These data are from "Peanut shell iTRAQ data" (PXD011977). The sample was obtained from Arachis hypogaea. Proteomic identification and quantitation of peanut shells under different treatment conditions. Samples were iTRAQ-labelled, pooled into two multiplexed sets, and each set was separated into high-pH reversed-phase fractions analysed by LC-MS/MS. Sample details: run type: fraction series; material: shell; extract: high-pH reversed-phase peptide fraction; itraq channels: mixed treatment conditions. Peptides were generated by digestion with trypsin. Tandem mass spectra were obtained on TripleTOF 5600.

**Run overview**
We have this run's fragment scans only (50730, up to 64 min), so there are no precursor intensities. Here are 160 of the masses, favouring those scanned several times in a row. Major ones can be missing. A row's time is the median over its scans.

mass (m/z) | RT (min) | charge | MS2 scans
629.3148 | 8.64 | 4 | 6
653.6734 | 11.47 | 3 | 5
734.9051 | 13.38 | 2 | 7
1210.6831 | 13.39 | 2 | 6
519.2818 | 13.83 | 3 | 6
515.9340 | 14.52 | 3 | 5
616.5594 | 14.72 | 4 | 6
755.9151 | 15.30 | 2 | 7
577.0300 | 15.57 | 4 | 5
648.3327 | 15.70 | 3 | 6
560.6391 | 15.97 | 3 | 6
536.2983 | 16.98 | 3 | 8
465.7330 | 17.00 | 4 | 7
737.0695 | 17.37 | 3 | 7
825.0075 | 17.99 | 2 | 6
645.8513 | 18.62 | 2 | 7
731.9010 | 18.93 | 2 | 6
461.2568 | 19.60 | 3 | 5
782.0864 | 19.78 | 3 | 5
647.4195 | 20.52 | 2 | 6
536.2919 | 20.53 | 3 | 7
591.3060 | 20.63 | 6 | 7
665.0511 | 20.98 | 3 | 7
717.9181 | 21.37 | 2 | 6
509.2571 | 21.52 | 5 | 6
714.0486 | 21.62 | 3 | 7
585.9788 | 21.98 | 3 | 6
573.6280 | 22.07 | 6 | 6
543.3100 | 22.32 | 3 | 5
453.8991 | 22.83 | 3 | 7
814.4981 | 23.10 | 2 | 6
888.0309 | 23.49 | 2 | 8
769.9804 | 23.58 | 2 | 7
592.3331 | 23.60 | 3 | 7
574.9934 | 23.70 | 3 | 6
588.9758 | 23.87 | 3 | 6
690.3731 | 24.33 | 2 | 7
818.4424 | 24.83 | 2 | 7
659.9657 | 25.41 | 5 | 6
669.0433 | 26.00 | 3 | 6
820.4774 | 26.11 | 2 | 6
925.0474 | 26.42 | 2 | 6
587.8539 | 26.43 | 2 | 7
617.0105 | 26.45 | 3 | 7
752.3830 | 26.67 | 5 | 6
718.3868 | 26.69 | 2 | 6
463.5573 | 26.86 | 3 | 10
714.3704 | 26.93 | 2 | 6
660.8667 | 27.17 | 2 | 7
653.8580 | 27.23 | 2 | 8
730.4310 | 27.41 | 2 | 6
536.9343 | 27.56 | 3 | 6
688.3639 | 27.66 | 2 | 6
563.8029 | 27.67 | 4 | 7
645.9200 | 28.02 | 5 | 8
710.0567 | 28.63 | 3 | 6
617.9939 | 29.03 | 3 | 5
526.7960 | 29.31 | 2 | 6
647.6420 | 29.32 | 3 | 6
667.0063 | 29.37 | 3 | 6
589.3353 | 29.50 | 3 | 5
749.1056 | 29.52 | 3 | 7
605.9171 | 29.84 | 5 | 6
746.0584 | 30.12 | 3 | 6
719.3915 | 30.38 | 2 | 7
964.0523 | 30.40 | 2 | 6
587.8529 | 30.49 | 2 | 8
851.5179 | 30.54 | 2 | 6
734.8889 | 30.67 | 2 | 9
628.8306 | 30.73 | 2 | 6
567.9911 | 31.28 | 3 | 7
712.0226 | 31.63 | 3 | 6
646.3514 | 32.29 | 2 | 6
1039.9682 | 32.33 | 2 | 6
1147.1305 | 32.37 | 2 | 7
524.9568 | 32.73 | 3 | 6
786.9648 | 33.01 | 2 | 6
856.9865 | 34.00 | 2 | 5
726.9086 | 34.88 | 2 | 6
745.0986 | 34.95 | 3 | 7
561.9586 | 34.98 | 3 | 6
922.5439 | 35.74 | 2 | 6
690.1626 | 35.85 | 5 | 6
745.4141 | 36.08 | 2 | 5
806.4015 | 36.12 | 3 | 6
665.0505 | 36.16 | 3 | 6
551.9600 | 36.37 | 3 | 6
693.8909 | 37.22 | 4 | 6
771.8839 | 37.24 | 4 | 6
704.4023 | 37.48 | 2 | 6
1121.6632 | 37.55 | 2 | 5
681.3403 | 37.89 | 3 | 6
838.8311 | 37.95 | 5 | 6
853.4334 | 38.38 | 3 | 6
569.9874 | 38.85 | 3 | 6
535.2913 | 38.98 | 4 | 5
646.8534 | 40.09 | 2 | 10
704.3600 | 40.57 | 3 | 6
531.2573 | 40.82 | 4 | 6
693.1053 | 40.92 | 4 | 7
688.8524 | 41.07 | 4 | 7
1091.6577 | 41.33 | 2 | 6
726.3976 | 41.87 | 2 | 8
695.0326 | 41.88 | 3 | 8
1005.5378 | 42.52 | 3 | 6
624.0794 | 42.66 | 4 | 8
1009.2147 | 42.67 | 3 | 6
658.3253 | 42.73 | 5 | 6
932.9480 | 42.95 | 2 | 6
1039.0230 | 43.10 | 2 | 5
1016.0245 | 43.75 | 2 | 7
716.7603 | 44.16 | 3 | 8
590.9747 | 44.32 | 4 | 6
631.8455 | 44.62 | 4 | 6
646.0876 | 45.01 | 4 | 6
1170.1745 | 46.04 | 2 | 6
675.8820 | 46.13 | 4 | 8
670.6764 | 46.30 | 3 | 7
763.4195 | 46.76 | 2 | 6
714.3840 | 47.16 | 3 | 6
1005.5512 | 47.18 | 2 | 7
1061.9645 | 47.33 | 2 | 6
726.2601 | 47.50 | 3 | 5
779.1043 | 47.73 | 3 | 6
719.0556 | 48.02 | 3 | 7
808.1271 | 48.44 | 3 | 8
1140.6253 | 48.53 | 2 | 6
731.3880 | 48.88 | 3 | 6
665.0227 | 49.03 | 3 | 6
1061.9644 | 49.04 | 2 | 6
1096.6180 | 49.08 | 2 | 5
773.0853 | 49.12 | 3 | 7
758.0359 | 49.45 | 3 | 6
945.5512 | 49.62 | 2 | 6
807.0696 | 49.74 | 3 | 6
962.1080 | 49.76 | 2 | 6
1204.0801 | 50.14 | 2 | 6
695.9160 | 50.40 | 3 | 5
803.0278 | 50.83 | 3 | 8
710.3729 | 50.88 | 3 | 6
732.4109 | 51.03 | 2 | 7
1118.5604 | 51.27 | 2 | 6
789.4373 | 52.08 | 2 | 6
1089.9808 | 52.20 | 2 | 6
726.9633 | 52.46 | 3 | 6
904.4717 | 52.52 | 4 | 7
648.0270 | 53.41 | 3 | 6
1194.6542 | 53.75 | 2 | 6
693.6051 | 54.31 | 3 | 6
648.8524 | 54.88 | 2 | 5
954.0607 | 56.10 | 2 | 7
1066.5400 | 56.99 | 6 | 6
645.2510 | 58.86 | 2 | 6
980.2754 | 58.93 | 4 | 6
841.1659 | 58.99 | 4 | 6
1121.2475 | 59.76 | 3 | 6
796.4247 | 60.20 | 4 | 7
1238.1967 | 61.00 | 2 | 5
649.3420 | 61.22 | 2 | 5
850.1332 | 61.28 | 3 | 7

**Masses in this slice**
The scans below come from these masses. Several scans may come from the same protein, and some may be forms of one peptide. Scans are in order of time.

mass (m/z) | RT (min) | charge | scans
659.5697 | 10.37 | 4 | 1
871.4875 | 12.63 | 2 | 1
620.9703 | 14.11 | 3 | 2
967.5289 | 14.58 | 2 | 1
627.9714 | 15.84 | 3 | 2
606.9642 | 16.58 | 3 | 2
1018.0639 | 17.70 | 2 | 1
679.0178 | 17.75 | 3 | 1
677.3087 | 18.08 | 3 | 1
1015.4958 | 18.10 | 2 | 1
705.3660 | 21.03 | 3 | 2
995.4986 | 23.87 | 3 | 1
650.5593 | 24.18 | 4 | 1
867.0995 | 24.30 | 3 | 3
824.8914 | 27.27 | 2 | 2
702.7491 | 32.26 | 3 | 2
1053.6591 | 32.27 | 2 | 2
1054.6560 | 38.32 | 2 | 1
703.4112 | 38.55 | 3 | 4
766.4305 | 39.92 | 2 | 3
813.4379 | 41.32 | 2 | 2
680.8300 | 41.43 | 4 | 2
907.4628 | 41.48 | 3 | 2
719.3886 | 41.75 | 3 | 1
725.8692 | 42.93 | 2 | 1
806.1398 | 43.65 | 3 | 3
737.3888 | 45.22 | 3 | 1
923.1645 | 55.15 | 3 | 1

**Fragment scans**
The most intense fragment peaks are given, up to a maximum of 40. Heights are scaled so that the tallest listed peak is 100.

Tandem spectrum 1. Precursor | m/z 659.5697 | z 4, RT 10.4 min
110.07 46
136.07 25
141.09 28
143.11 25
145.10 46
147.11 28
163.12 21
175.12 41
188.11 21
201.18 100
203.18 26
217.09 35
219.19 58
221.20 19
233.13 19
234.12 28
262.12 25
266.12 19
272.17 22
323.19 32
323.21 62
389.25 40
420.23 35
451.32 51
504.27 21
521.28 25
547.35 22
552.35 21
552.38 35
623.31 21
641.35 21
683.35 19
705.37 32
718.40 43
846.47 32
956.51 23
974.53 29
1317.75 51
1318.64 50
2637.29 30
Likeliest peptide: [iTRAQ8plex]-FNFSHGTHEYHQQTLDTLR (prob. 0.90)
Protein: Pyruvate kinase (Ahy_A05g023588, A0A445D3V5)
Ion assignments: 110.07 -> imm(H), 136.07 -> imm(Y), 175.12 -> y1, 389.25 -> y3, 504.27 -> y4, 718.40 -> y6, 846.47 -> y7, 956.51 -> y8-H2O, 974.53 -> y8

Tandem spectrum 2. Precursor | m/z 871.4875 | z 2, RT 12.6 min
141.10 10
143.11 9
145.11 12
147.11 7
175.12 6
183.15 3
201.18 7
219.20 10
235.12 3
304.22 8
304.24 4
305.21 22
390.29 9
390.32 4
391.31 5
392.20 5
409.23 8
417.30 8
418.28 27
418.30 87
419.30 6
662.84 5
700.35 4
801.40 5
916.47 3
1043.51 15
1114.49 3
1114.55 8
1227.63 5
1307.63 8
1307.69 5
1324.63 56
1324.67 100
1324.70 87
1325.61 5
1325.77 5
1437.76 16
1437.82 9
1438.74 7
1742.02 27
Likeliest peptide: [iTRAQ8plex]-IPLAGGQTYQPHR (prob. 0.99)
Protein: Phospholipase D (plda2, Q2HWT8)
Ion assignments: 175.12 -> y1, 235.12 -> PH internal, 392.20 -> y3-NH3, 409.23 -> y3, 418.30 -> b1, 662.84 -> y12++, 700.35 -> y5, 801.40 -> y6, 1043.51 -> y9, 1114.55 -> y10, 1227.63 -> y11, 1307.63 -> y12-NH3, 1324.67 -> y12

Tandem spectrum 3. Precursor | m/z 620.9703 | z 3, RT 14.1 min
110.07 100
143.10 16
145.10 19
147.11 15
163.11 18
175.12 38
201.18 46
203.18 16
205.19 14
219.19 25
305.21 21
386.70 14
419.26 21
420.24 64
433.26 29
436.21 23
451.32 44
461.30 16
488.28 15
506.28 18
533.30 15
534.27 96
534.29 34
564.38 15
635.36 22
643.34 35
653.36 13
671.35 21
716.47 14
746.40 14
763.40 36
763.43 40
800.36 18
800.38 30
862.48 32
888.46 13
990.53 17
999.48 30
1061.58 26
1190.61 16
Likeliest peptide: [iTRAQ8plex]-DNHEAQVQFALER (prob. 0.99)
Protein: Methyltransferase (Ahy_Scaffold1g107339, A0A444WVK0)
Ion assignments: 110.07 -> imm(H), 175.12 -> y1, 305.21 -> intact tag, 420.24 -> b1, 436.21 -> b5++, 488.28 -> y4, 506.28 -> a2, 534.27 -> b2, 635.36 -> y5, 643.34 -> a3, 671.35 -> b3, 763.40 -> y6, 800.38 -> b4, 862.48 -> y7, 990.53 -> y8, 999.48 -> b6, 1061.58 -> y9, 1190.61 -> y10

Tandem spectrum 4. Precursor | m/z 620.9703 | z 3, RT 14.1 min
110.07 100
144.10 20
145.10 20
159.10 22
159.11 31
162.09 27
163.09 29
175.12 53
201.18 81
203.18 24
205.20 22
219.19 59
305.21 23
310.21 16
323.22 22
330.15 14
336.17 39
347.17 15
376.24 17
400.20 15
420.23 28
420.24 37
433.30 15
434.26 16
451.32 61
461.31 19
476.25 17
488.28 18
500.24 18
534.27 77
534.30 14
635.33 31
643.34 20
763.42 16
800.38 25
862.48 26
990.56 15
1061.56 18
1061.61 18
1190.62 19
The same precursor as scan 3 and at about the same time. Recurring here: that scan's b2, b4, y1, y4, y6, y7, y9 and y10.
Likeliest peptide: [iTRAQ8plex]-DNHEAQVQFALER (prob. 0.99)
Protein: Methyltransferase (Ahy_Scaffold1g107339, A0A444WVK0)
Ion assignments: 110.07 -> imm(H), 175.12 -> y1, 305.21 -> intact tag, 336.17 -> b3++, 347.17 -> QFA internal, 420.24 -> b1, 488.28 -> y4, 500.24 -> b6++, 534.27 -> b2, 643.34 -> a3, 763.42 -> y6, 800.38 -> b4, 862.48 -> y7, 1061.56 -> y9, 1190.62 -> y10

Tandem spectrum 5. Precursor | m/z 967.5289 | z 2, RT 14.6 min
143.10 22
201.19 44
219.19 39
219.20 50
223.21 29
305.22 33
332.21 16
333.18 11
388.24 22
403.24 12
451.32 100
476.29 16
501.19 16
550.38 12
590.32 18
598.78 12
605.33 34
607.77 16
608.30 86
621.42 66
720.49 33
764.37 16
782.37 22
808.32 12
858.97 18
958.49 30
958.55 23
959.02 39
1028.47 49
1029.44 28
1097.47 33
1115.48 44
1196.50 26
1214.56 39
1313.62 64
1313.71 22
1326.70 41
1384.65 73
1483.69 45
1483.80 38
Likeliest peptide: [iTRAQ8plex]-TSDSSMDSVVAVK[iTRAQ8plex] (prob. 0.98)
Protein: a variant or close relative of Uncharacterized protein (Ahy_A02g007510, A0A445ECE1)
Ion assignments: 451.32 -> y1, 550.38 -> y2, 590.32 -> b3-H2O, 621.42 -> y3, 720.49 -> y4, 764.37 -> b5-H2O, 782.37 -> b5, 959.02 -> prec-NH3++, 1097.47 -> b8-H2O, 1115.48 -> b8, 1214.56 -> b9, 1313.62 -> b10, 1384.65 -> b11

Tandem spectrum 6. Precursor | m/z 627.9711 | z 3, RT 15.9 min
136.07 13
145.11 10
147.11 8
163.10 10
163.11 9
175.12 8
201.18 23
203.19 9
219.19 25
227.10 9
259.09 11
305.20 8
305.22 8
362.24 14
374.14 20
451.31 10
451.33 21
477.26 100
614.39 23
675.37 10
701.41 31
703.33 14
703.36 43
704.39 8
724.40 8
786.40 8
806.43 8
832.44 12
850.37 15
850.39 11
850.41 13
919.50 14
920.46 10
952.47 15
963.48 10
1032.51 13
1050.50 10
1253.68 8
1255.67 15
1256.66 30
Likeliest peptide: [iTRAQ8plex]-GDPEM[Oxidation]ISMSYK[iTRAQ8plex] (prob. 0.99)
Protein: Pyruvate kinase (Ahy_A05g023588, A0A445D3V5)
Ion assignments: 136.07 -> imm(Y), 227.10 -> PE internal, 362.24 -> b1, 374.14 -> PEM[Oxidation] internal, 451.33 -> y1, 477.26 -> b2, 614.39 -> y2, 701.41 -> y3, 703.36 -> b4, 832.44 -> y4, 850.39 -> b5, 919.50 -> y5, 963.48 -> b6, 1032.51 -> b7-H2O, 1050.50 -> b7

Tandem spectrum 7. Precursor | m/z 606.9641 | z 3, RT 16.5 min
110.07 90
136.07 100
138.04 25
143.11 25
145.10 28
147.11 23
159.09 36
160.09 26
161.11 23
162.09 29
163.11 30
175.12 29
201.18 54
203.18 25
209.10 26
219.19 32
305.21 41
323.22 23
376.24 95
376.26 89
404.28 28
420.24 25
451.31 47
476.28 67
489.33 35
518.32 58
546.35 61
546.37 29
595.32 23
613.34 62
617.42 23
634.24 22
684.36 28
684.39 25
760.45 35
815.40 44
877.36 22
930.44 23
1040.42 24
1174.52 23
Likeliest peptide: [iTRAQ8plex]-ALGVDEDMAHTSIR (prob. 0.99)
Protein: Aminotransferase class V domain-containing protein (Ahy_B05g079754, A0A444ZAT5)
Ion assignments: 110.07 -> imm(H), 175.12 -> y1, 476.28 -> y4, 489.33 -> b2, 546.35 -> b3, 595.32 -> y5-H2O, 613.34 -> y5, 684.39 -> y6, 760.45 -> b5, 815.40 -> y7, 930.44 -> y8, 1174.52 -> y10

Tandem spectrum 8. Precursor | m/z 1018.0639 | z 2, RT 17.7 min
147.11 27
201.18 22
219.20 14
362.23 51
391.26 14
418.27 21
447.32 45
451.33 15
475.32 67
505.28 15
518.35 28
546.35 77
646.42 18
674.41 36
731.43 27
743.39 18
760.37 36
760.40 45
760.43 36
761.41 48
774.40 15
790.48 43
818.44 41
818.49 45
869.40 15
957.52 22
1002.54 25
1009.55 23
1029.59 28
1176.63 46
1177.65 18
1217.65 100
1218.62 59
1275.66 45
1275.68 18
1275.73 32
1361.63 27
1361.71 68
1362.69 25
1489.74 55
Likeliest peptide: [iTRAQ8plex]-GLAQGSPGGFVPASSGVSR (prob. 0.90)
Protein: Protein transport protein SEC23 (Ahy_A04g021501, A0A445DKM5)
Ion assignments: 362.23 -> b1, 447.32 -> a2, 475.32 -> b2, 518.35 -> a3, 546.35 -> b3, 674.41 -> b4, 731.43 -> b5, 760.40 -> y8, 1009.55 -> prec-NH3++, 1176.63 -> b10, 1275.68 -> b11, 1489.74 -> y16

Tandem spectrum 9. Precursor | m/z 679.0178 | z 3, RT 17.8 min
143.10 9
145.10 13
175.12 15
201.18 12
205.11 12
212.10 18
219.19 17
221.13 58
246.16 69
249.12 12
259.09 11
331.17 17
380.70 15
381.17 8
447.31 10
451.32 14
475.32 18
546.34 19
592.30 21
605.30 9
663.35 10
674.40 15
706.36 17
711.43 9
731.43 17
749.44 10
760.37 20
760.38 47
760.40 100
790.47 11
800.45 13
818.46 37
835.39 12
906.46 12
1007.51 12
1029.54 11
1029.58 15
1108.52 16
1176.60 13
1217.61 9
The same neutral mass as scan 8, in a different charge state and at about the same time. The peaks in common include that scan's b2, b4, b5, b10 and y8.
Likeliest peptide: [iTRAQ8plex]-GLAQGSPGGFVPASSGVSR (prob. 0.90)
Protein: Protein transport protein SEC23 (Ahy_A04g021501, A0A445DKM5)
Ion assignments: 175.12 -> y1, 380.70 -> y8++, 447.31 -> a2, 475.32 -> b2, 592.30 -> y6, 663.35 -> y7, 674.40 -> b4, 731.43 -> b5, 760.40 -> y8, 790.47 -> a6, 800.45 -> b6-H2O, 818.46 -> b6, 1029.58 -> b9, 1176.60 -> b10, 1217.61 -> y13

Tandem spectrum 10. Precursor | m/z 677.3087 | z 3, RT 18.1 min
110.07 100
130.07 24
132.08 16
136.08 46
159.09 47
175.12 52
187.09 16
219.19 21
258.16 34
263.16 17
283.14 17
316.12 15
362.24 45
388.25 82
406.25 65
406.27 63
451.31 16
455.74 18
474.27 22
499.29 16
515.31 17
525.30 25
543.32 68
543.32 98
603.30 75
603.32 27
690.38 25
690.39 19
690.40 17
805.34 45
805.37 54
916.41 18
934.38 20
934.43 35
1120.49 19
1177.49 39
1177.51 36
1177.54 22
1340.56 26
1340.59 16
Likeliest peptide: [iTRAQ8plex]-THFYGWESDEAVER (prob. 0.99)
Protein: Aminotransferase class V domain-containing protein (Ahy_B05g079754, A0A444ZAT5)
Ion assignments: 110.07 -> imm(H), 136.08 -> imm(Y), 159.09 -> imm(W), 175.12 -> y1, 263.16 -> b2-H2O++, 316.12 -> DEA internal, 455.74 -> b5++, 474.27 -> y4, 543.32 -> b2, 690.39 -> b3, 805.37 -> y7, 916.41 -> y8-H2O, 1120.49 -> y9, 1177.51 -> y10

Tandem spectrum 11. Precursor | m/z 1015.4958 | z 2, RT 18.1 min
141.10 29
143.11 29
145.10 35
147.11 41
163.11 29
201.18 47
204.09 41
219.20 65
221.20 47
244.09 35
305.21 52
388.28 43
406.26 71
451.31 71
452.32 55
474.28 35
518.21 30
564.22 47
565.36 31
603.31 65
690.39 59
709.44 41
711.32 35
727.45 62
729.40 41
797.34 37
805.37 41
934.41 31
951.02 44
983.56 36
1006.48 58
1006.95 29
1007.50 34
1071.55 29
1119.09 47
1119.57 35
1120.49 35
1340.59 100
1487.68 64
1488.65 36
The same neutral mass as scan 10, at another charge and at about the same time. Recurring here: that scan's b3, y7 and y9.
Likeliest peptide: [iTRAQ8plex]-THFYGWESDEAVER (prob. 0.90)
Protein: Aminotransferase class V domain-containing protein (Ahy_B05g079754, A0A444ZAT5)
Ion assignments: 406.26 -> b1, 603.31 -> y5, 690.39 -> b3, 805.37 -> y7, 934.41 -> y8, 1006.48 -> prec-H2O++, 1006.95 -> prec-NH3++, 1120.49 -> y9, 1340.59 -> y11

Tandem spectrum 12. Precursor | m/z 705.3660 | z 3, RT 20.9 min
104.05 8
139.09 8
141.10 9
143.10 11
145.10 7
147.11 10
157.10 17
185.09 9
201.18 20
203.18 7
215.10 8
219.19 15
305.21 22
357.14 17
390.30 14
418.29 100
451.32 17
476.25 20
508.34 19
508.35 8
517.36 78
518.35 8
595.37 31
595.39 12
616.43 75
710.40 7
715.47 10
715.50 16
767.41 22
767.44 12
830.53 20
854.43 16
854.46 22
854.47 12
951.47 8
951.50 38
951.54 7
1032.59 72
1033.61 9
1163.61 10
Likeliest peptide: [iTRAQ8plex]-IVVVDSDMPSGDSGK[iTRAQ8plex] (prob. 0.99)
Protein: Phospholipase D (plda2, Q2HWT8)
Ion assignments: 104.05 -> imm(M), 157.10 -> PS-CO internal, 185.09 -> PS internal, 215.10 -> VD internal, 305.21 -> intact tag, 390.30 -> a1, 418.29 -> b1, 451.32 -> y1, 476.25 -> y7++, 508.34 -> y2, 517.36 -> b2, 595.37 -> y3, 616.43 -> b3, 710.40 -> y4, 715.50 -> b4, 767.41 -> y5, 830.53 -> b5, 854.46 -> y6, 951.50 -> y7, 1032.59 -> b7, 1163.61 -> b8

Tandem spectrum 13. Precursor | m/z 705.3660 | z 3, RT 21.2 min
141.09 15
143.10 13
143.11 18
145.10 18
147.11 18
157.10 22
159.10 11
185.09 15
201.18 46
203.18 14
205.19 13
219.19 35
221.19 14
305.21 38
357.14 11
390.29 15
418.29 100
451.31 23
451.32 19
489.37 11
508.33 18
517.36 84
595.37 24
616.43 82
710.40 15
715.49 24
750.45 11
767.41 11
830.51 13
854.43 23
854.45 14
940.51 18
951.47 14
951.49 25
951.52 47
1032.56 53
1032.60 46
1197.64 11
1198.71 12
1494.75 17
Same precursor as scan 12 and at about the same time. The peaks in common include scan 12's b7, y1, y2, y3, y4, y5, y6 and y7.
Likeliest peptide: [iTRAQ8plex]-IVVVDSDMPSGDSGK[iTRAQ8plex] (prob. 0.99)
Protein: Phospholipase D (plda2, Q2HWT8)
Ion assignments: 305.21 -> intact tag, 357.14 -> PSGD internal, 390.29 -> a1, 418.29 -> b1, 451.32 -> y1, 489.37 -> a2, 508.33 -> y2, 517.36 -> b2, 595.37 -> y3, 616.43 -> b3, 710.40 -> y4, 715.49 -> b4, 767.41 -> y5, 830.51 -> b5, 854.45 -> y6, 951.52 -> y7, 1032.60 -> b7

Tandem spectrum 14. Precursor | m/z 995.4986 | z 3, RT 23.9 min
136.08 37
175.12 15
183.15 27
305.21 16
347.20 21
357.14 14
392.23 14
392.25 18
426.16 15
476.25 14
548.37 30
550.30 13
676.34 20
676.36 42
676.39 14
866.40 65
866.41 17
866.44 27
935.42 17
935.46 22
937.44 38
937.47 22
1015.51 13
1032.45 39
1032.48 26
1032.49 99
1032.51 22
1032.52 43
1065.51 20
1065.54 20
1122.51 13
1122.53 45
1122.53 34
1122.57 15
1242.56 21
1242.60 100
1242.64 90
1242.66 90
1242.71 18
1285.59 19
Likeliest peptide: [iTRAQ8plex]-SSASNDAQGYSLGAEPLPGSDSIEATR (prob. 0.99)
Protein: Rhomboid-like protein (Ahy_B09g099075, A0A444XTM6)
Ion assignments: 136.08 -> imm(Y), 175.12 -> y1, 305.21 -> intact tag, 347.20 -> y3, 357.14 -> PGSD internal, 392.25 -> b1, 476.25 -> y4, 550.30 -> b3, 676.36 -> y6, 866.41 -> b6, 937.44 -> b7, 1015.51 -> y20-H2O++, 1032.49 -> y10, 1065.51 -> b8, 1122.53 -> b9, 1242.64 -> y12, 1285.59 -> b10

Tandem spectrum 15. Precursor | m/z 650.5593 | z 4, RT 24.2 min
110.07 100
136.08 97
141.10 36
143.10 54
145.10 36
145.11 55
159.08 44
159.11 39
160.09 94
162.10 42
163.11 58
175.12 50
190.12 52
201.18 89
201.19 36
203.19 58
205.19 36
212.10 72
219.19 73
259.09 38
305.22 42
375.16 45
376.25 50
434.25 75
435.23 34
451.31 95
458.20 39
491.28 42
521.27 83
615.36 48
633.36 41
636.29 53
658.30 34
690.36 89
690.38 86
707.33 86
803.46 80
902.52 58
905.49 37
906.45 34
Likeliest peptide: [iTRAQ8plex]-EAQGLVPNYTAETDVADSATSR (prob. 0.90)
Protein: Uncharacterized protein (Ahy_A02g007510, A0A445ECE1)
Ion assignments: 136.08 -> imm(Y), 175.12 -> y1, 434.25 -> b1, 521.27 -> y5, 633.36 -> b3, 636.29 -> y6, 690.38 -> b4, 707.33 -> y7, 803.46 -> b5, 902.52 -> b6

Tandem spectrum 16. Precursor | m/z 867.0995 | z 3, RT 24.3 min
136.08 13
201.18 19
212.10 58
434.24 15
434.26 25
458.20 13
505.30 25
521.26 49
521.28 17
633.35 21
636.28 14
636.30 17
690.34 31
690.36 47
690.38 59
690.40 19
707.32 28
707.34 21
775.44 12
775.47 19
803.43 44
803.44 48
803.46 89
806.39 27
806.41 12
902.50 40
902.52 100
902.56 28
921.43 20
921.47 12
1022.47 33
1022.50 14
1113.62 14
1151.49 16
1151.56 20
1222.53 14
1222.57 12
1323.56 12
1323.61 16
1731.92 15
The same neutral mass as scan 15, at another charge and at about the same time. Recurring here: scan 15's b1, b3, b4, b5, b6, y5, y6 and y7.
Likeliest peptide: [iTRAQ8plex]-EAQGLVPNYTAETDVADSATSR (prob. 0.99)
Protein: Uncharacterized protein (Ahy_A02g007510, A0A445ECE1)
Ion assignments: 136.08 -> imm(Y), 212.10 -> PN internal, 434.24 -> y4, 434.26 -> b1, 505.30 -> b2, 521.26 -> y5, 633.35 -> b3, 636.30 -> y6, 690.38 -> b4, 707.34 -> y7, 775.47 -> a5, 803.46 -> b5, 806.39 -> y8, 902.52 -> b6, 921.43 -> y9, 1022.47 -> y10, 1113.62 -> b8, 1222.57 -> y12, 1323.61 -> y13

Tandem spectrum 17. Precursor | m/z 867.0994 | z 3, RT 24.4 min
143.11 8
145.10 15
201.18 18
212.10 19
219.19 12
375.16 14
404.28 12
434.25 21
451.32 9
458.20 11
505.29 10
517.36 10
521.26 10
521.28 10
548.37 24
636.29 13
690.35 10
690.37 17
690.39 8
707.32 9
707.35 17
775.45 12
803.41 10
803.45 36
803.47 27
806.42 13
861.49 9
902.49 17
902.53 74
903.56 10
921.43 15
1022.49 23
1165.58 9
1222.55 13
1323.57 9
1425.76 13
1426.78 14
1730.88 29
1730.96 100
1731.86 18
Same precursor as scan 16 and at about the same time. Recurring here: scan 16's b4, b5, b6, y5, y6, y9, y10 and y12.
Likeliest peptide: [iTRAQ8plex]-EAQGLVPNYTAETDVADSATSR (prob. 0.99)
Protein: Uncharacterized protein (Ahy_A02g007510, A0A445ECE1)
Ion assignments: 375.16 -> PNY internal, 434.25 -> b1, 505.29 -> b2, 521.26 -> y5, 636.29 -> y6, 690.37 -> b4, 707.32 -> y7, 803.45 -> b5, 902.53 -> b6, 921.43 -> y9, 1022.49 -> y10, 1222.55 -> y12, 1323.57 -> y13

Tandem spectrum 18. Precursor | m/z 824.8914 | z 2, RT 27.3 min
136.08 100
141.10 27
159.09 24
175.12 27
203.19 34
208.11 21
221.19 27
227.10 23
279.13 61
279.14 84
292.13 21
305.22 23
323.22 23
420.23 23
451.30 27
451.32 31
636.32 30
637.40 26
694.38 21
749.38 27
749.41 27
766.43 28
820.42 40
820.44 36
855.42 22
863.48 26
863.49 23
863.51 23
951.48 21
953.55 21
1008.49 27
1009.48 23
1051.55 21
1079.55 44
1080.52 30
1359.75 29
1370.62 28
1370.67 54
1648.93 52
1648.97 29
Likeliest peptide: [iTRAQ8plex]-DSEIAMGAYQPY (prob. 0.99)
Protein: Phospholipase D (plda2, Q2HWT8)
Ion assignments: 136.08 -> imm(Y), 279.13 -> y2, 305.22 -> intact tag, 420.23 -> b1, 636.32 -> b3, 749.38 -> b4, 820.44 -> b5, 951.48 -> b6, 1008.49 -> b7, 1051.55 -> a8, 1079.55 -> b8, 1370.67 -> b10

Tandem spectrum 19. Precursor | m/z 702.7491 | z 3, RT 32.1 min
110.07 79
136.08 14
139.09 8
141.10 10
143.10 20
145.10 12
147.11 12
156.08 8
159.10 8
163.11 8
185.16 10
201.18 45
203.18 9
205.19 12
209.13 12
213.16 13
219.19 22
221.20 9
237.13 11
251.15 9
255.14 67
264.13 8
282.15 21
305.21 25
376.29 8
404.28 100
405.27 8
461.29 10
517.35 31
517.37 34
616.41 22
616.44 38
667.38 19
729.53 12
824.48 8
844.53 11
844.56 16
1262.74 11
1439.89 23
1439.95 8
Likeliest peptide: [iTRAQ8plex]-VIVIDYK[iTRAQ8plex]PTTLHV (prob. 0.99)
Protein: Stress-response A/B barrel domain-containing protein (Ahy_B01g055425, A0A445AW55)
Ion assignments: 110.07 -> imm(H), 136.08 -> imm(Y), 185.16 -> IV-CO internal, 213.16 -> IV internal, 237.13 -> y2-H2O, 251.15 -> LH internal, 255.14 -> y2, 305.21 -> intact tag, 376.29 -> a1, 404.28 -> b1, 517.37 -> b2, 616.44 -> b3, 667.38 -> y6, 729.53 -> b4, 824.48 -> IDYK[iTRAQ8plex] internal, 844.53 -> b5, 1262.74 -> y8, 1439.89 -> b7

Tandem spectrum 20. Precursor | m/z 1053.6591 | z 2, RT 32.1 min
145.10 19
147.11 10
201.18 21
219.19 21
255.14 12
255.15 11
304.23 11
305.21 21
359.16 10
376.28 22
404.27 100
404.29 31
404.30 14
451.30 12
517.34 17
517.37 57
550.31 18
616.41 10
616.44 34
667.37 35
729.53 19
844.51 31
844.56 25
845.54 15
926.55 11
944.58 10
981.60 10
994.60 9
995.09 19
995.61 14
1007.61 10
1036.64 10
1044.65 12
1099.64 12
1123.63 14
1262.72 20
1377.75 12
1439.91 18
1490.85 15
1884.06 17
The same neutral mass as scan 19, in a different charge state and at about the same time. Recurring here: that scan's b1, b2, b3, b4, b7, y2, y6 and y8.
Likeliest peptide: [iTRAQ8plex]-VIVIDYK[iTRAQ8plex]PTTLHV (prob. 0.99)
Protein: Stress-response A/B barrel domain-containing protein (Ahy_B01g055425, A0A445AW55)
Ion assignments: 255.15 -> y2, 376.28 -> a1, 404.29 -> b1, 517.37 -> b2, 616.44 -> b3, 667.37 -> y6, 729.53 -> b4, 844.56 -> b5, 995.09 -> b12++, 1007.61 -> b6, 1044.65 -> prec-H2O++, 1262.72 -> y8, 1377.75 -> y9, 1439.91 -> b7, 1490.85 -> y10

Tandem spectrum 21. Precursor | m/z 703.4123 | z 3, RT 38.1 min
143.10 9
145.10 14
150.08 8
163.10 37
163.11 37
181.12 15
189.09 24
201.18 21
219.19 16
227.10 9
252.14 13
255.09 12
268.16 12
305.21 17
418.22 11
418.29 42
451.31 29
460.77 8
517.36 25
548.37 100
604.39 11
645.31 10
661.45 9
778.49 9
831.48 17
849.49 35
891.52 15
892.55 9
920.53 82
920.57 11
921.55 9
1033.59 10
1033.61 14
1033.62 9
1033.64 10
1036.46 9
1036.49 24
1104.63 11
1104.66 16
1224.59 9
Likeliest peptide: [iTRAQ8plex]-IVSSTGALALTEIPK[iTRAQ8plex] (prob. 0.99)
Protein: Dihydrolipoyl dehydrogenase (Ahy_B01g055422, A0A445AW73)
Ion assignments: 305.21 -> intact tag, 418.29 -> b1, 451.31 -> y1, 517.36 -> b2, 548.37 -> y2, 604.39 -> b3, 661.45 -> y3, 831.48 -> b6-H2O, 849.49 -> b6, 920.53 -> b7, 1033.62 -> b8, 1104.66 -> b9

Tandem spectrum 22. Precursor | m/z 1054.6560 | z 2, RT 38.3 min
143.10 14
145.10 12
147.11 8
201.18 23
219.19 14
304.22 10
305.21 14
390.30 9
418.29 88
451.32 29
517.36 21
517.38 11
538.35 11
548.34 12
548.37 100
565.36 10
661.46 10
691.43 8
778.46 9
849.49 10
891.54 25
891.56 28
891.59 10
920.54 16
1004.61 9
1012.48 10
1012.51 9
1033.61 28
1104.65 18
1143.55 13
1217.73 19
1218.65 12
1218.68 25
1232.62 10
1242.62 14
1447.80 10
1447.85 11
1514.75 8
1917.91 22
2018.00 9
Same neutral mass as scan 21, in a different charge state and at about the same time. Shared peaks include that scan's b2, b6, b7, b8, b9, y1, y2 and y3.
Likeliest peptide: [iTRAQ8plex]-IVSSTGALALTEIPK[iTRAQ8plex] (prob. 0.99)
Protein: Dihydrolipoyl dehydrogenase (Ahy_B01g055422, A0A445AW73)
Ion assignments: 305.21 -> intact tag, 390.30 -> a1, 418.29 -> b1, 451.32 -> y1, 517.36 -> b2, 538.35 -> y7++, 548.37 -> y2, 661.46 -> y3, 691.43 -> b4, 849.49 -> b6, 891.54 -> y5, 920.54 -> b7, 1004.61 -> y6, 1033.61 -> b8, 1104.65 -> b9, 1217.73 -> b10, 1447.85 -> b12

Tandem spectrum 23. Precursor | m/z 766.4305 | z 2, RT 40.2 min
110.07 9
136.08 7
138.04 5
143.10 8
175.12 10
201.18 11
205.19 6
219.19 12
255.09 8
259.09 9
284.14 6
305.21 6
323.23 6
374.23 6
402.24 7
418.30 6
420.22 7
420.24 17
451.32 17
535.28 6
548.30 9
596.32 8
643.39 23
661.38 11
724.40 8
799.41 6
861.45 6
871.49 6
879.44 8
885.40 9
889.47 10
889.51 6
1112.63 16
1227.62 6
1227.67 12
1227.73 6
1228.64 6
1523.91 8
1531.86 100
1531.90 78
Likeliest peptide: [iTRAQ8plex]-DQILDQLGLGR (prob. 0.99)
Protein: Protein transport protein SEC23 (Ahy_A04g021501, A0A445DKM5)
Ion assignments: 175.12 -> y1, 305.21 -> intact tag, 402.24 -> y4, 420.24 -> b1, 548.30 -> b2, 643.39 -> y6, 661.38 -> b3, 871.49 -> y8, 889.51 -> b5, 1112.63 -> y10

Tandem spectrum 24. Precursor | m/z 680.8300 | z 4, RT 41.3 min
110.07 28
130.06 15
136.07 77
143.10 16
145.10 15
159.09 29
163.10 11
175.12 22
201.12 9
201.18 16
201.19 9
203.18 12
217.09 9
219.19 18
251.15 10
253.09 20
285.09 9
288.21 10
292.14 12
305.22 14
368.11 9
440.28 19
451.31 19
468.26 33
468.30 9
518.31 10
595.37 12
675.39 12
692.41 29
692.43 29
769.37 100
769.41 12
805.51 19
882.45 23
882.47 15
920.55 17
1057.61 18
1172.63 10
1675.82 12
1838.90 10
Likeliest peptide: [iTRAQ8plex]-YWDLYSSESLDHDLPGHLLR (prob. 0.99)
Protein: Phospholipase D (plda2, Q2HWT8)
Ion assignments: 110.07 -> imm(H), 136.07 -> imm(Y), 159.09 -> imm(W), 175.12 -> y1, 217.09 -> SE internal, 253.09 -> DH internal, 288.21 -> y2, 305.22 -> intact tag, 440.28 -> a1, 518.31 -> PGHLL internal, 595.37 -> y5, 675.39 -> y6-NH3, 692.43 -> y6, 769.37 -> b3, 805.51 -> y7, 882.47 -> b4, 1057.61 -> y9, 1172.63 -> y10, 1675.82 -> y15, 1838.90 -> y16

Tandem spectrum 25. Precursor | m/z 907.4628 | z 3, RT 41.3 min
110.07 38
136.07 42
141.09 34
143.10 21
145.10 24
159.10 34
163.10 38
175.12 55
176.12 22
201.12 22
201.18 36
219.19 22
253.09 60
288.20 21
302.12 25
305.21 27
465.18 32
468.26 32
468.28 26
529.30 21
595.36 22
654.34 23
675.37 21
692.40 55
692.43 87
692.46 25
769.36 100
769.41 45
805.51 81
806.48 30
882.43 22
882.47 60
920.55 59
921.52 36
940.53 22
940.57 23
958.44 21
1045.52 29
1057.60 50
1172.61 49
Same neutral mass as scan 24, in a different charge state and at about the same time. Shared peaks include scan 24's b4, y1, y2, y5, y6, y7, y9 and y10.
Likeliest peptide: [iTRAQ8plex]-YWDLYSSESLDHDLPGHLLR (prob. 0.99)
Protein: Phospholipase D (plda2, Q2HWT8)
Ion assignments: 110.07 -> imm(H), 136.07 -> imm(Y), 175.12 -> y1, 201.12 -> SL internal, 288.20 -> y2, 305.21 -> intact tag, 468.28 -> b1, 529.30 -> y9++, 595.36 -> y5, 692.43 -> y6, 805.51 -> y7, 882.47 -> b4, 958.44 -> b13++, 1045.52 -> b5, 1057.60 -> y9, 1172.61 -> y10

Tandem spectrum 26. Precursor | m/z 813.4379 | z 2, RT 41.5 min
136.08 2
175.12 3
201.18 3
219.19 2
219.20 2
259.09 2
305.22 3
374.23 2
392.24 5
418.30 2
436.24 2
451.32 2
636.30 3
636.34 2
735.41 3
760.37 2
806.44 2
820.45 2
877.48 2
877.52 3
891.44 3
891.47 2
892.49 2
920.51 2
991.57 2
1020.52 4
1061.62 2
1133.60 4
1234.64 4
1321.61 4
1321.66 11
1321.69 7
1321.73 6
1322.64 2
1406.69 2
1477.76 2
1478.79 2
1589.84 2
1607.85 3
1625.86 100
Likeliest peptide: [iTRAQ8plex]-STLEAAIAEFNR (prob. 0.90)
Protein: SEC7 domain-containing protein (Ahy_B04g068880, A0A444ZAW5)
Ion assignments: 175.12 -> y1, 392.24 -> b1, 636.30 -> y5, 735.41 -> b4, 806.44 -> b5, 877.48 -> b6, 891.47 -> y8, 1020.52 -> y9, 1061.62 -> b8, 1133.60 -> y10, 1234.64 -> y11, 1625.86 -> prec

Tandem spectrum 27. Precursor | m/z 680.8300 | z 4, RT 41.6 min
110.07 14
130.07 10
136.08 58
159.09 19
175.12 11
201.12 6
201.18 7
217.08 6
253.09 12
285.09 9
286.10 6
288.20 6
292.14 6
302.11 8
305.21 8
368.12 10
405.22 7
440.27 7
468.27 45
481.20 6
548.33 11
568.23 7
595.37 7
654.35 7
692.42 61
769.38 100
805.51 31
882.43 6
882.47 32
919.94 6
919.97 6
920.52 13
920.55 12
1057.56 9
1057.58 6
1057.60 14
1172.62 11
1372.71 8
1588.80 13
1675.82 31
The same precursor as scan 24 and at about the same time. Recurring here: scan 24's y1, y2, y5, y6, y7, y9, y10 and y15.
Likeliest peptide: [iTRAQ8plex]-YWDLYSSESLDHDLPGHLLR (prob. 0.99)
Protein: Phospholipase D (plda2, Q2HWT8)
Ion assignments: 110.07 -> imm(H), 136.08 -> imm(Y), 159.09 -> imm(W), 175.12 -> y1, 201.12 -> SL internal, 253.09 -> DH internal, 288.20 -> y2, 302.11 -> WD internal, 305.21 -> intact tag, 368.12 -> DHD internal, 468.27 -> b1, 481.20 -> LDHD internal, 595.37 -> y5, 654.35 -> b2, 692.42 -> y6, 769.38 -> b3, 805.51 -> y7, 882.47 -> b4, 919.97 -> y16++, 920.52 -> y8, 1057.60 -> y9, 1172.62 -> y10, 1372.71 -> y12, 1588.80 -> y14, 1675.82 -> y15

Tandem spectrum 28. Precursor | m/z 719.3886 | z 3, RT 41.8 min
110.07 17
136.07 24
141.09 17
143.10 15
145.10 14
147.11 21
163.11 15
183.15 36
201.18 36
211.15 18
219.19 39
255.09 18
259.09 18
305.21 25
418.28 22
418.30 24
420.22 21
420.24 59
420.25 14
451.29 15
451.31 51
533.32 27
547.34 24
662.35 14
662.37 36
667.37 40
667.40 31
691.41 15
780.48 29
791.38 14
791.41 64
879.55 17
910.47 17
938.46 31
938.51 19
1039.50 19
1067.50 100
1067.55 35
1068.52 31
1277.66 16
Likeliest peptide: [iTRAQ8plex]-LEDEFEPIVLSEK[iTRAQ8plex] (prob. 0.99)
Protein: Transcription elongation factor spt6 (Ahy_B06g083641, A0A444YQ51)
Ion assignments: 418.30 -> b1, 451.31 -> y1, 547.34 -> b2, 662.37 -> b3, 667.40 -> y3, 780.48 -> y4, 791.41 -> b4, 879.55 -> y5, 938.46 -> b5, 1067.50 -> b6, 1277.66 -> b8

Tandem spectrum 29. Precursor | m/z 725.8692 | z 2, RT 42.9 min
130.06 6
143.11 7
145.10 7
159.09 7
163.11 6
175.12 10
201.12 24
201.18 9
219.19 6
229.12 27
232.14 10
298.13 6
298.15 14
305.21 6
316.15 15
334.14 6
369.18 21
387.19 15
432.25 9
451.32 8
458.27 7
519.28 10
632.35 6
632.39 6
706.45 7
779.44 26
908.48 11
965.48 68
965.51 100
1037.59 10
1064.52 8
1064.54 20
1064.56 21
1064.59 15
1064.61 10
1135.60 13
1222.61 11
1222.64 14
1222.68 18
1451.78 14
Likeliest peptide: VESAVGEFLSTVGR (prob. 0.99)
Protein: Uncharacterized protein (Ahy_A02g007510, A0A445ECE1)
Ion assignments: 175.12 -> y1, 201.12 -> a2, 229.12 -> b2, 232.14 -> y2, 298.13 -> b3-H2O, 316.15 -> b3, 369.18 -> b4-H2O, 387.19 -> b4, 432.25 -> y4, 519.28 -> y5, 779.44 -> y7, 908.48 -> y8, 965.51 -> y9, 1064.56 -> y10, 1135.60 -> y11, 1222.64 -> y12

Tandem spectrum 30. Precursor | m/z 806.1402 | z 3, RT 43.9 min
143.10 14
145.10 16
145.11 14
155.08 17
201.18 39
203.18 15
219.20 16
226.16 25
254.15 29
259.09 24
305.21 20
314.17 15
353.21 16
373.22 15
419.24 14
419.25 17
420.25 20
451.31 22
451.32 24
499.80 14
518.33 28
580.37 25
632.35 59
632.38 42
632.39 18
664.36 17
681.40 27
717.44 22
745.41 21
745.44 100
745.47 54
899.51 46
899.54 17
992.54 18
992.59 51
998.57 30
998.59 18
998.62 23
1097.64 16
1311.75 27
Likeliest peptide: [iTRAQ8plex]-NVNLPGVVVDLPTLTEK[iTRAQ8plex] (prob. 0.99)
Protein: Pyruvate kinase (Ahy_A05g023588, A0A445D3V5)
Ion assignments: 226.16 -> y1++, 353.21 -> PGVV internal, 419.25 -> b1, 451.32 -> y1, 518.33 -> b2, 580.37 -> y2, 632.38 -> b3, 681.40 -> y3, 899.51 -> b6, 992.59 -> y6, 998.59 -> b7, 1097.64 -> b8, 1311.75 -> b10

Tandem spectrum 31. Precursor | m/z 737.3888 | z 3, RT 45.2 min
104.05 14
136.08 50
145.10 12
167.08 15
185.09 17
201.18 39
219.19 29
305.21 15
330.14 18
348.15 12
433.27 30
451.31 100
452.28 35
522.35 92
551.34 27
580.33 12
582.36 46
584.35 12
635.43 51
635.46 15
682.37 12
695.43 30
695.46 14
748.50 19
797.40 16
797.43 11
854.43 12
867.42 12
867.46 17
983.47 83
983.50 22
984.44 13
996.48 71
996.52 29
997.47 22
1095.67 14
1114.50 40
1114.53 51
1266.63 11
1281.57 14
Likeliest peptide: [iTRAQ8plex]-FVMDGEMPSYLLAK[iTRAQ8plex] picked at isotope +1 (prob. 0.99)
Protein: Aconitase/3-isopropylmalate dehydratase large subunit alpha/beta/alpha domain-containing protein (Ahy_A08g041269, A0A445C252)
Ion assignments: 104.05 -> imm(M), 136.08 -> imm(Y), 167.08 -> PS-H2O internal, 185.09 -> PS internal, 305.21 -> intact tag, 330.14 -> PSY-H2O internal, 348.15 -> PSY internal, 451.31 -> y1, 452.28 -> b1, 522.35 -> y2, 551.34 -> b2, 635.43 -> y3, 748.50 -> y4, 797.40 -> b4, 854.43 -> b5, 983.47 -> b6, 1095.67 -> y7, 1114.53 -> b7

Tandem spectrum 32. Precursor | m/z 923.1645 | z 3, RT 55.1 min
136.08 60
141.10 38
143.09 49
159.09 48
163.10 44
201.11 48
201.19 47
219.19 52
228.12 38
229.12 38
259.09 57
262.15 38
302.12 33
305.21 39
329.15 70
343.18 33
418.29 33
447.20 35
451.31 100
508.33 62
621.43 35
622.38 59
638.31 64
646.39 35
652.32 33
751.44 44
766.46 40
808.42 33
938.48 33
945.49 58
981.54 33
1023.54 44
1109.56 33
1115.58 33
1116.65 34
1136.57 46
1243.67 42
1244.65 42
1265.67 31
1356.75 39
Likeliest peptide: [iTRAQ8plex]-QDPTQAVAAGIFQINTAVSTFQR (prob. 0.90)
Protein: t-SNARE coiled-coil homology domain-containing protein (Ahy_Scaffold1g107412, A0A444WVR1)
Ion assignments: 305.21 -> intact tag, 638.31 -> y5, 808.42 -> y7, 938.48 -> y18-H2O++, 945.49 -> b6, 1115.58 -> b8, 1136.57 -> y10, 1243.67 -> b10, 1356.75 -> b11

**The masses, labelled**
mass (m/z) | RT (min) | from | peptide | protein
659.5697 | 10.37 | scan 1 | [iTRAQ8plex]-FNFSHGTHEYHQQTLDTLR | Pyruvate kinase (A0A445D3V5)
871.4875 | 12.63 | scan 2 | [iTRAQ8plex]-IPLAGGQTYQPHR | plda2
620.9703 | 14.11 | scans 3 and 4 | [iTRAQ8plex]-DNHEAQVQFALER | Methyltransferase (A0A444WVK0)
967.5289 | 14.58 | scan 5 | [iTRAQ8plex]-TSDSSMDSVVAVK[iTRAQ8plex] | a variant or close relative of Uncharacterized protein (A0A445ECE1)
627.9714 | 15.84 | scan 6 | [iTRAQ8plex]-GDPEM[Oxidation]ISMSYK[iTRAQ8plex] | Pyruvate kinase (A0A445D3V5)
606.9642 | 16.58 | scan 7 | [iTRAQ8plex]-ALGVDEDMAHTSIR | Aminotransferase class V domain-containing protein (A0A444ZAT5)
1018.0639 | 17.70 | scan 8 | [iTRAQ8plex]-GLAQGSPGGFVPASSGVSR | Protein transport protein SEC23 (A0A445DKM5)
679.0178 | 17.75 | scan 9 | [iTRAQ8plex]-GLAQGSPGGFVPASSGVSR | Protein transport protein SEC23 (A0A445DKM5)
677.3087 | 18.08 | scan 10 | [iTRAQ8plex]-THFYGWESDEAVER | Aminotransferase class V domain-containing protein (A0A444ZAT5)
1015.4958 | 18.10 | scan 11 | [iTRAQ8plex]-THFYGWESDEAVER | Aminotransferase class V domain-containing protein (A0A444ZAT5)
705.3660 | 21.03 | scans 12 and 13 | [iTRAQ8plex]-IVVVDSDMPSGDSGK[iTRAQ8plex] | plda2
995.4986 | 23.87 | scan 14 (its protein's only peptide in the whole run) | [iTRAQ8plex]-SSASNDAQGYSLGAEPLPGSDSIEATR | Rhomboid-like protein (A0A444XTM6) (rests on one peptide)
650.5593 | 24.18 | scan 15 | [iTRAQ8plex]-EAQGLVPNYTAETDVADSATSR | Uncharacterized protein (A0A445ECE1)
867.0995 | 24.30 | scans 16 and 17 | [iTRAQ8plex]-EAQGLVPNYTAETDVADSATSR | Uncharacterized protein (A0A445ECE1)
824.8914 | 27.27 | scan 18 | [iTRAQ8plex]-DSEIAMGAYQPY | plda2
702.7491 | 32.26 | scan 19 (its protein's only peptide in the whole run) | [iTRAQ8plex]-VIVIDYK[iTRAQ8plex]PTTLHV | Stress-response A/B barrel domain-containing protein (A0A445AW55) (rests on one peptide)
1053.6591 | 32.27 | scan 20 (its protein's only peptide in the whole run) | [iTRAQ8plex]-VIVIDYK[iTRAQ8plex]PTTLHV | Stress-response A/B barrel domain-containing protein (A0A445AW55) (rests on one peptide)
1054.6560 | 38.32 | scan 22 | [iTRAQ8plex]-IVSSTGALALTEIPK[iTRAQ8plex] | Dihydrolipoyl dehydrogenase (A0A445AW73)
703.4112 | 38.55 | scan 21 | [iTRAQ8plex]-IVSSTGALALTEIPK[iTRAQ8plex] | Dihydrolipoyl dehydrogenase (A0A445AW73)
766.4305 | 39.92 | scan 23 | [iTRAQ8plex]-DQILDQLGLGR | Protein transport protein SEC23 (A0A445DKM5)
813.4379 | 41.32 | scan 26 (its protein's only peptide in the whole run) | [iTRAQ8plex]-STLEAAIAEFNR | SEC7 domain-containing protein (A0A444ZAW5) (rests on one peptide)
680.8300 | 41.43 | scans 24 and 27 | [iTRAQ8plex]-YWDLYSSESLDHDLPGHLLR | plda2
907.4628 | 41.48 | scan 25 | [iTRAQ8plex]-YWDLYSSESLDHDLPGHLLR | plda2
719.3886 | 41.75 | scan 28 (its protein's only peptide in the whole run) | [iTRAQ8plex]-LEDEFEPIVLSEK[iTRAQ8plex] | Transcription elongation factor spt6 (A0A444YQ51) (rests on one peptide)
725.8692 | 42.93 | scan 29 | VESAVGEFLSTVGR | Uncharacterized protein (A0A445ECE1)
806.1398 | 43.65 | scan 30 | [iTRAQ8plex]-NVNLPGVVVDLPTLTEK[iTRAQ8plex] | Pyruvate kinase (A0A445D3V5)
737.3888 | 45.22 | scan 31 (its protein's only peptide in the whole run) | [iTRAQ8plex]-FVMDGEMPSYLLAK[iTRAQ8plex] picked at isotope +1 | Aconitase/3-isopropylmalate dehydratase large subunit alpha/beta/alpha domain-containing protein (A0A445C252) (rests on one peptide)
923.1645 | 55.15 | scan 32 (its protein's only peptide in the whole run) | [iTRAQ8plex]-QDPTQAVAAGIFQINTAVSTFQR | t-SNARE coiled-coil homology domain-containing protein (A0A444WVR1) (rests on one peptide)

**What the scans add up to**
- Scans 1, 6 and 30: 3 peptides of Pyruvate kinase (Ahy_A05g023588, A0A445D3V5). These scans cover residues 51-69, 119-129 and 177-193 of its 510 residues.
- Scans 2, 12, 13, 18, 24, 25 and 27: 4 peptides of Phospholipase D (plda2, Q2HWT8). These scans cover residues 196-208, 333-347, 686-697 and 747-766 of its 807 residues.
- Scans 5, 15, 16, 17 and 29: 3 peptides of Uncharacterized protein (Ahy_A02g007510, A0A445ECE1) or of its close relatives.
- Scans 7, 10 and 11: 2 peptides of Aminotransferase class V domain-containing protein (Ahy_B05g079754, A0A444ZAT5). These scans cover residues 92-105 and 280-293 of its 343 residues.
- Scans 8, 9 and 23: 2 peptides of Protein transport protein SEC23 (Ahy_A04g021501, A0A445DKM5). These scans cover residues 208-218 and 223-241 of its 776 residues.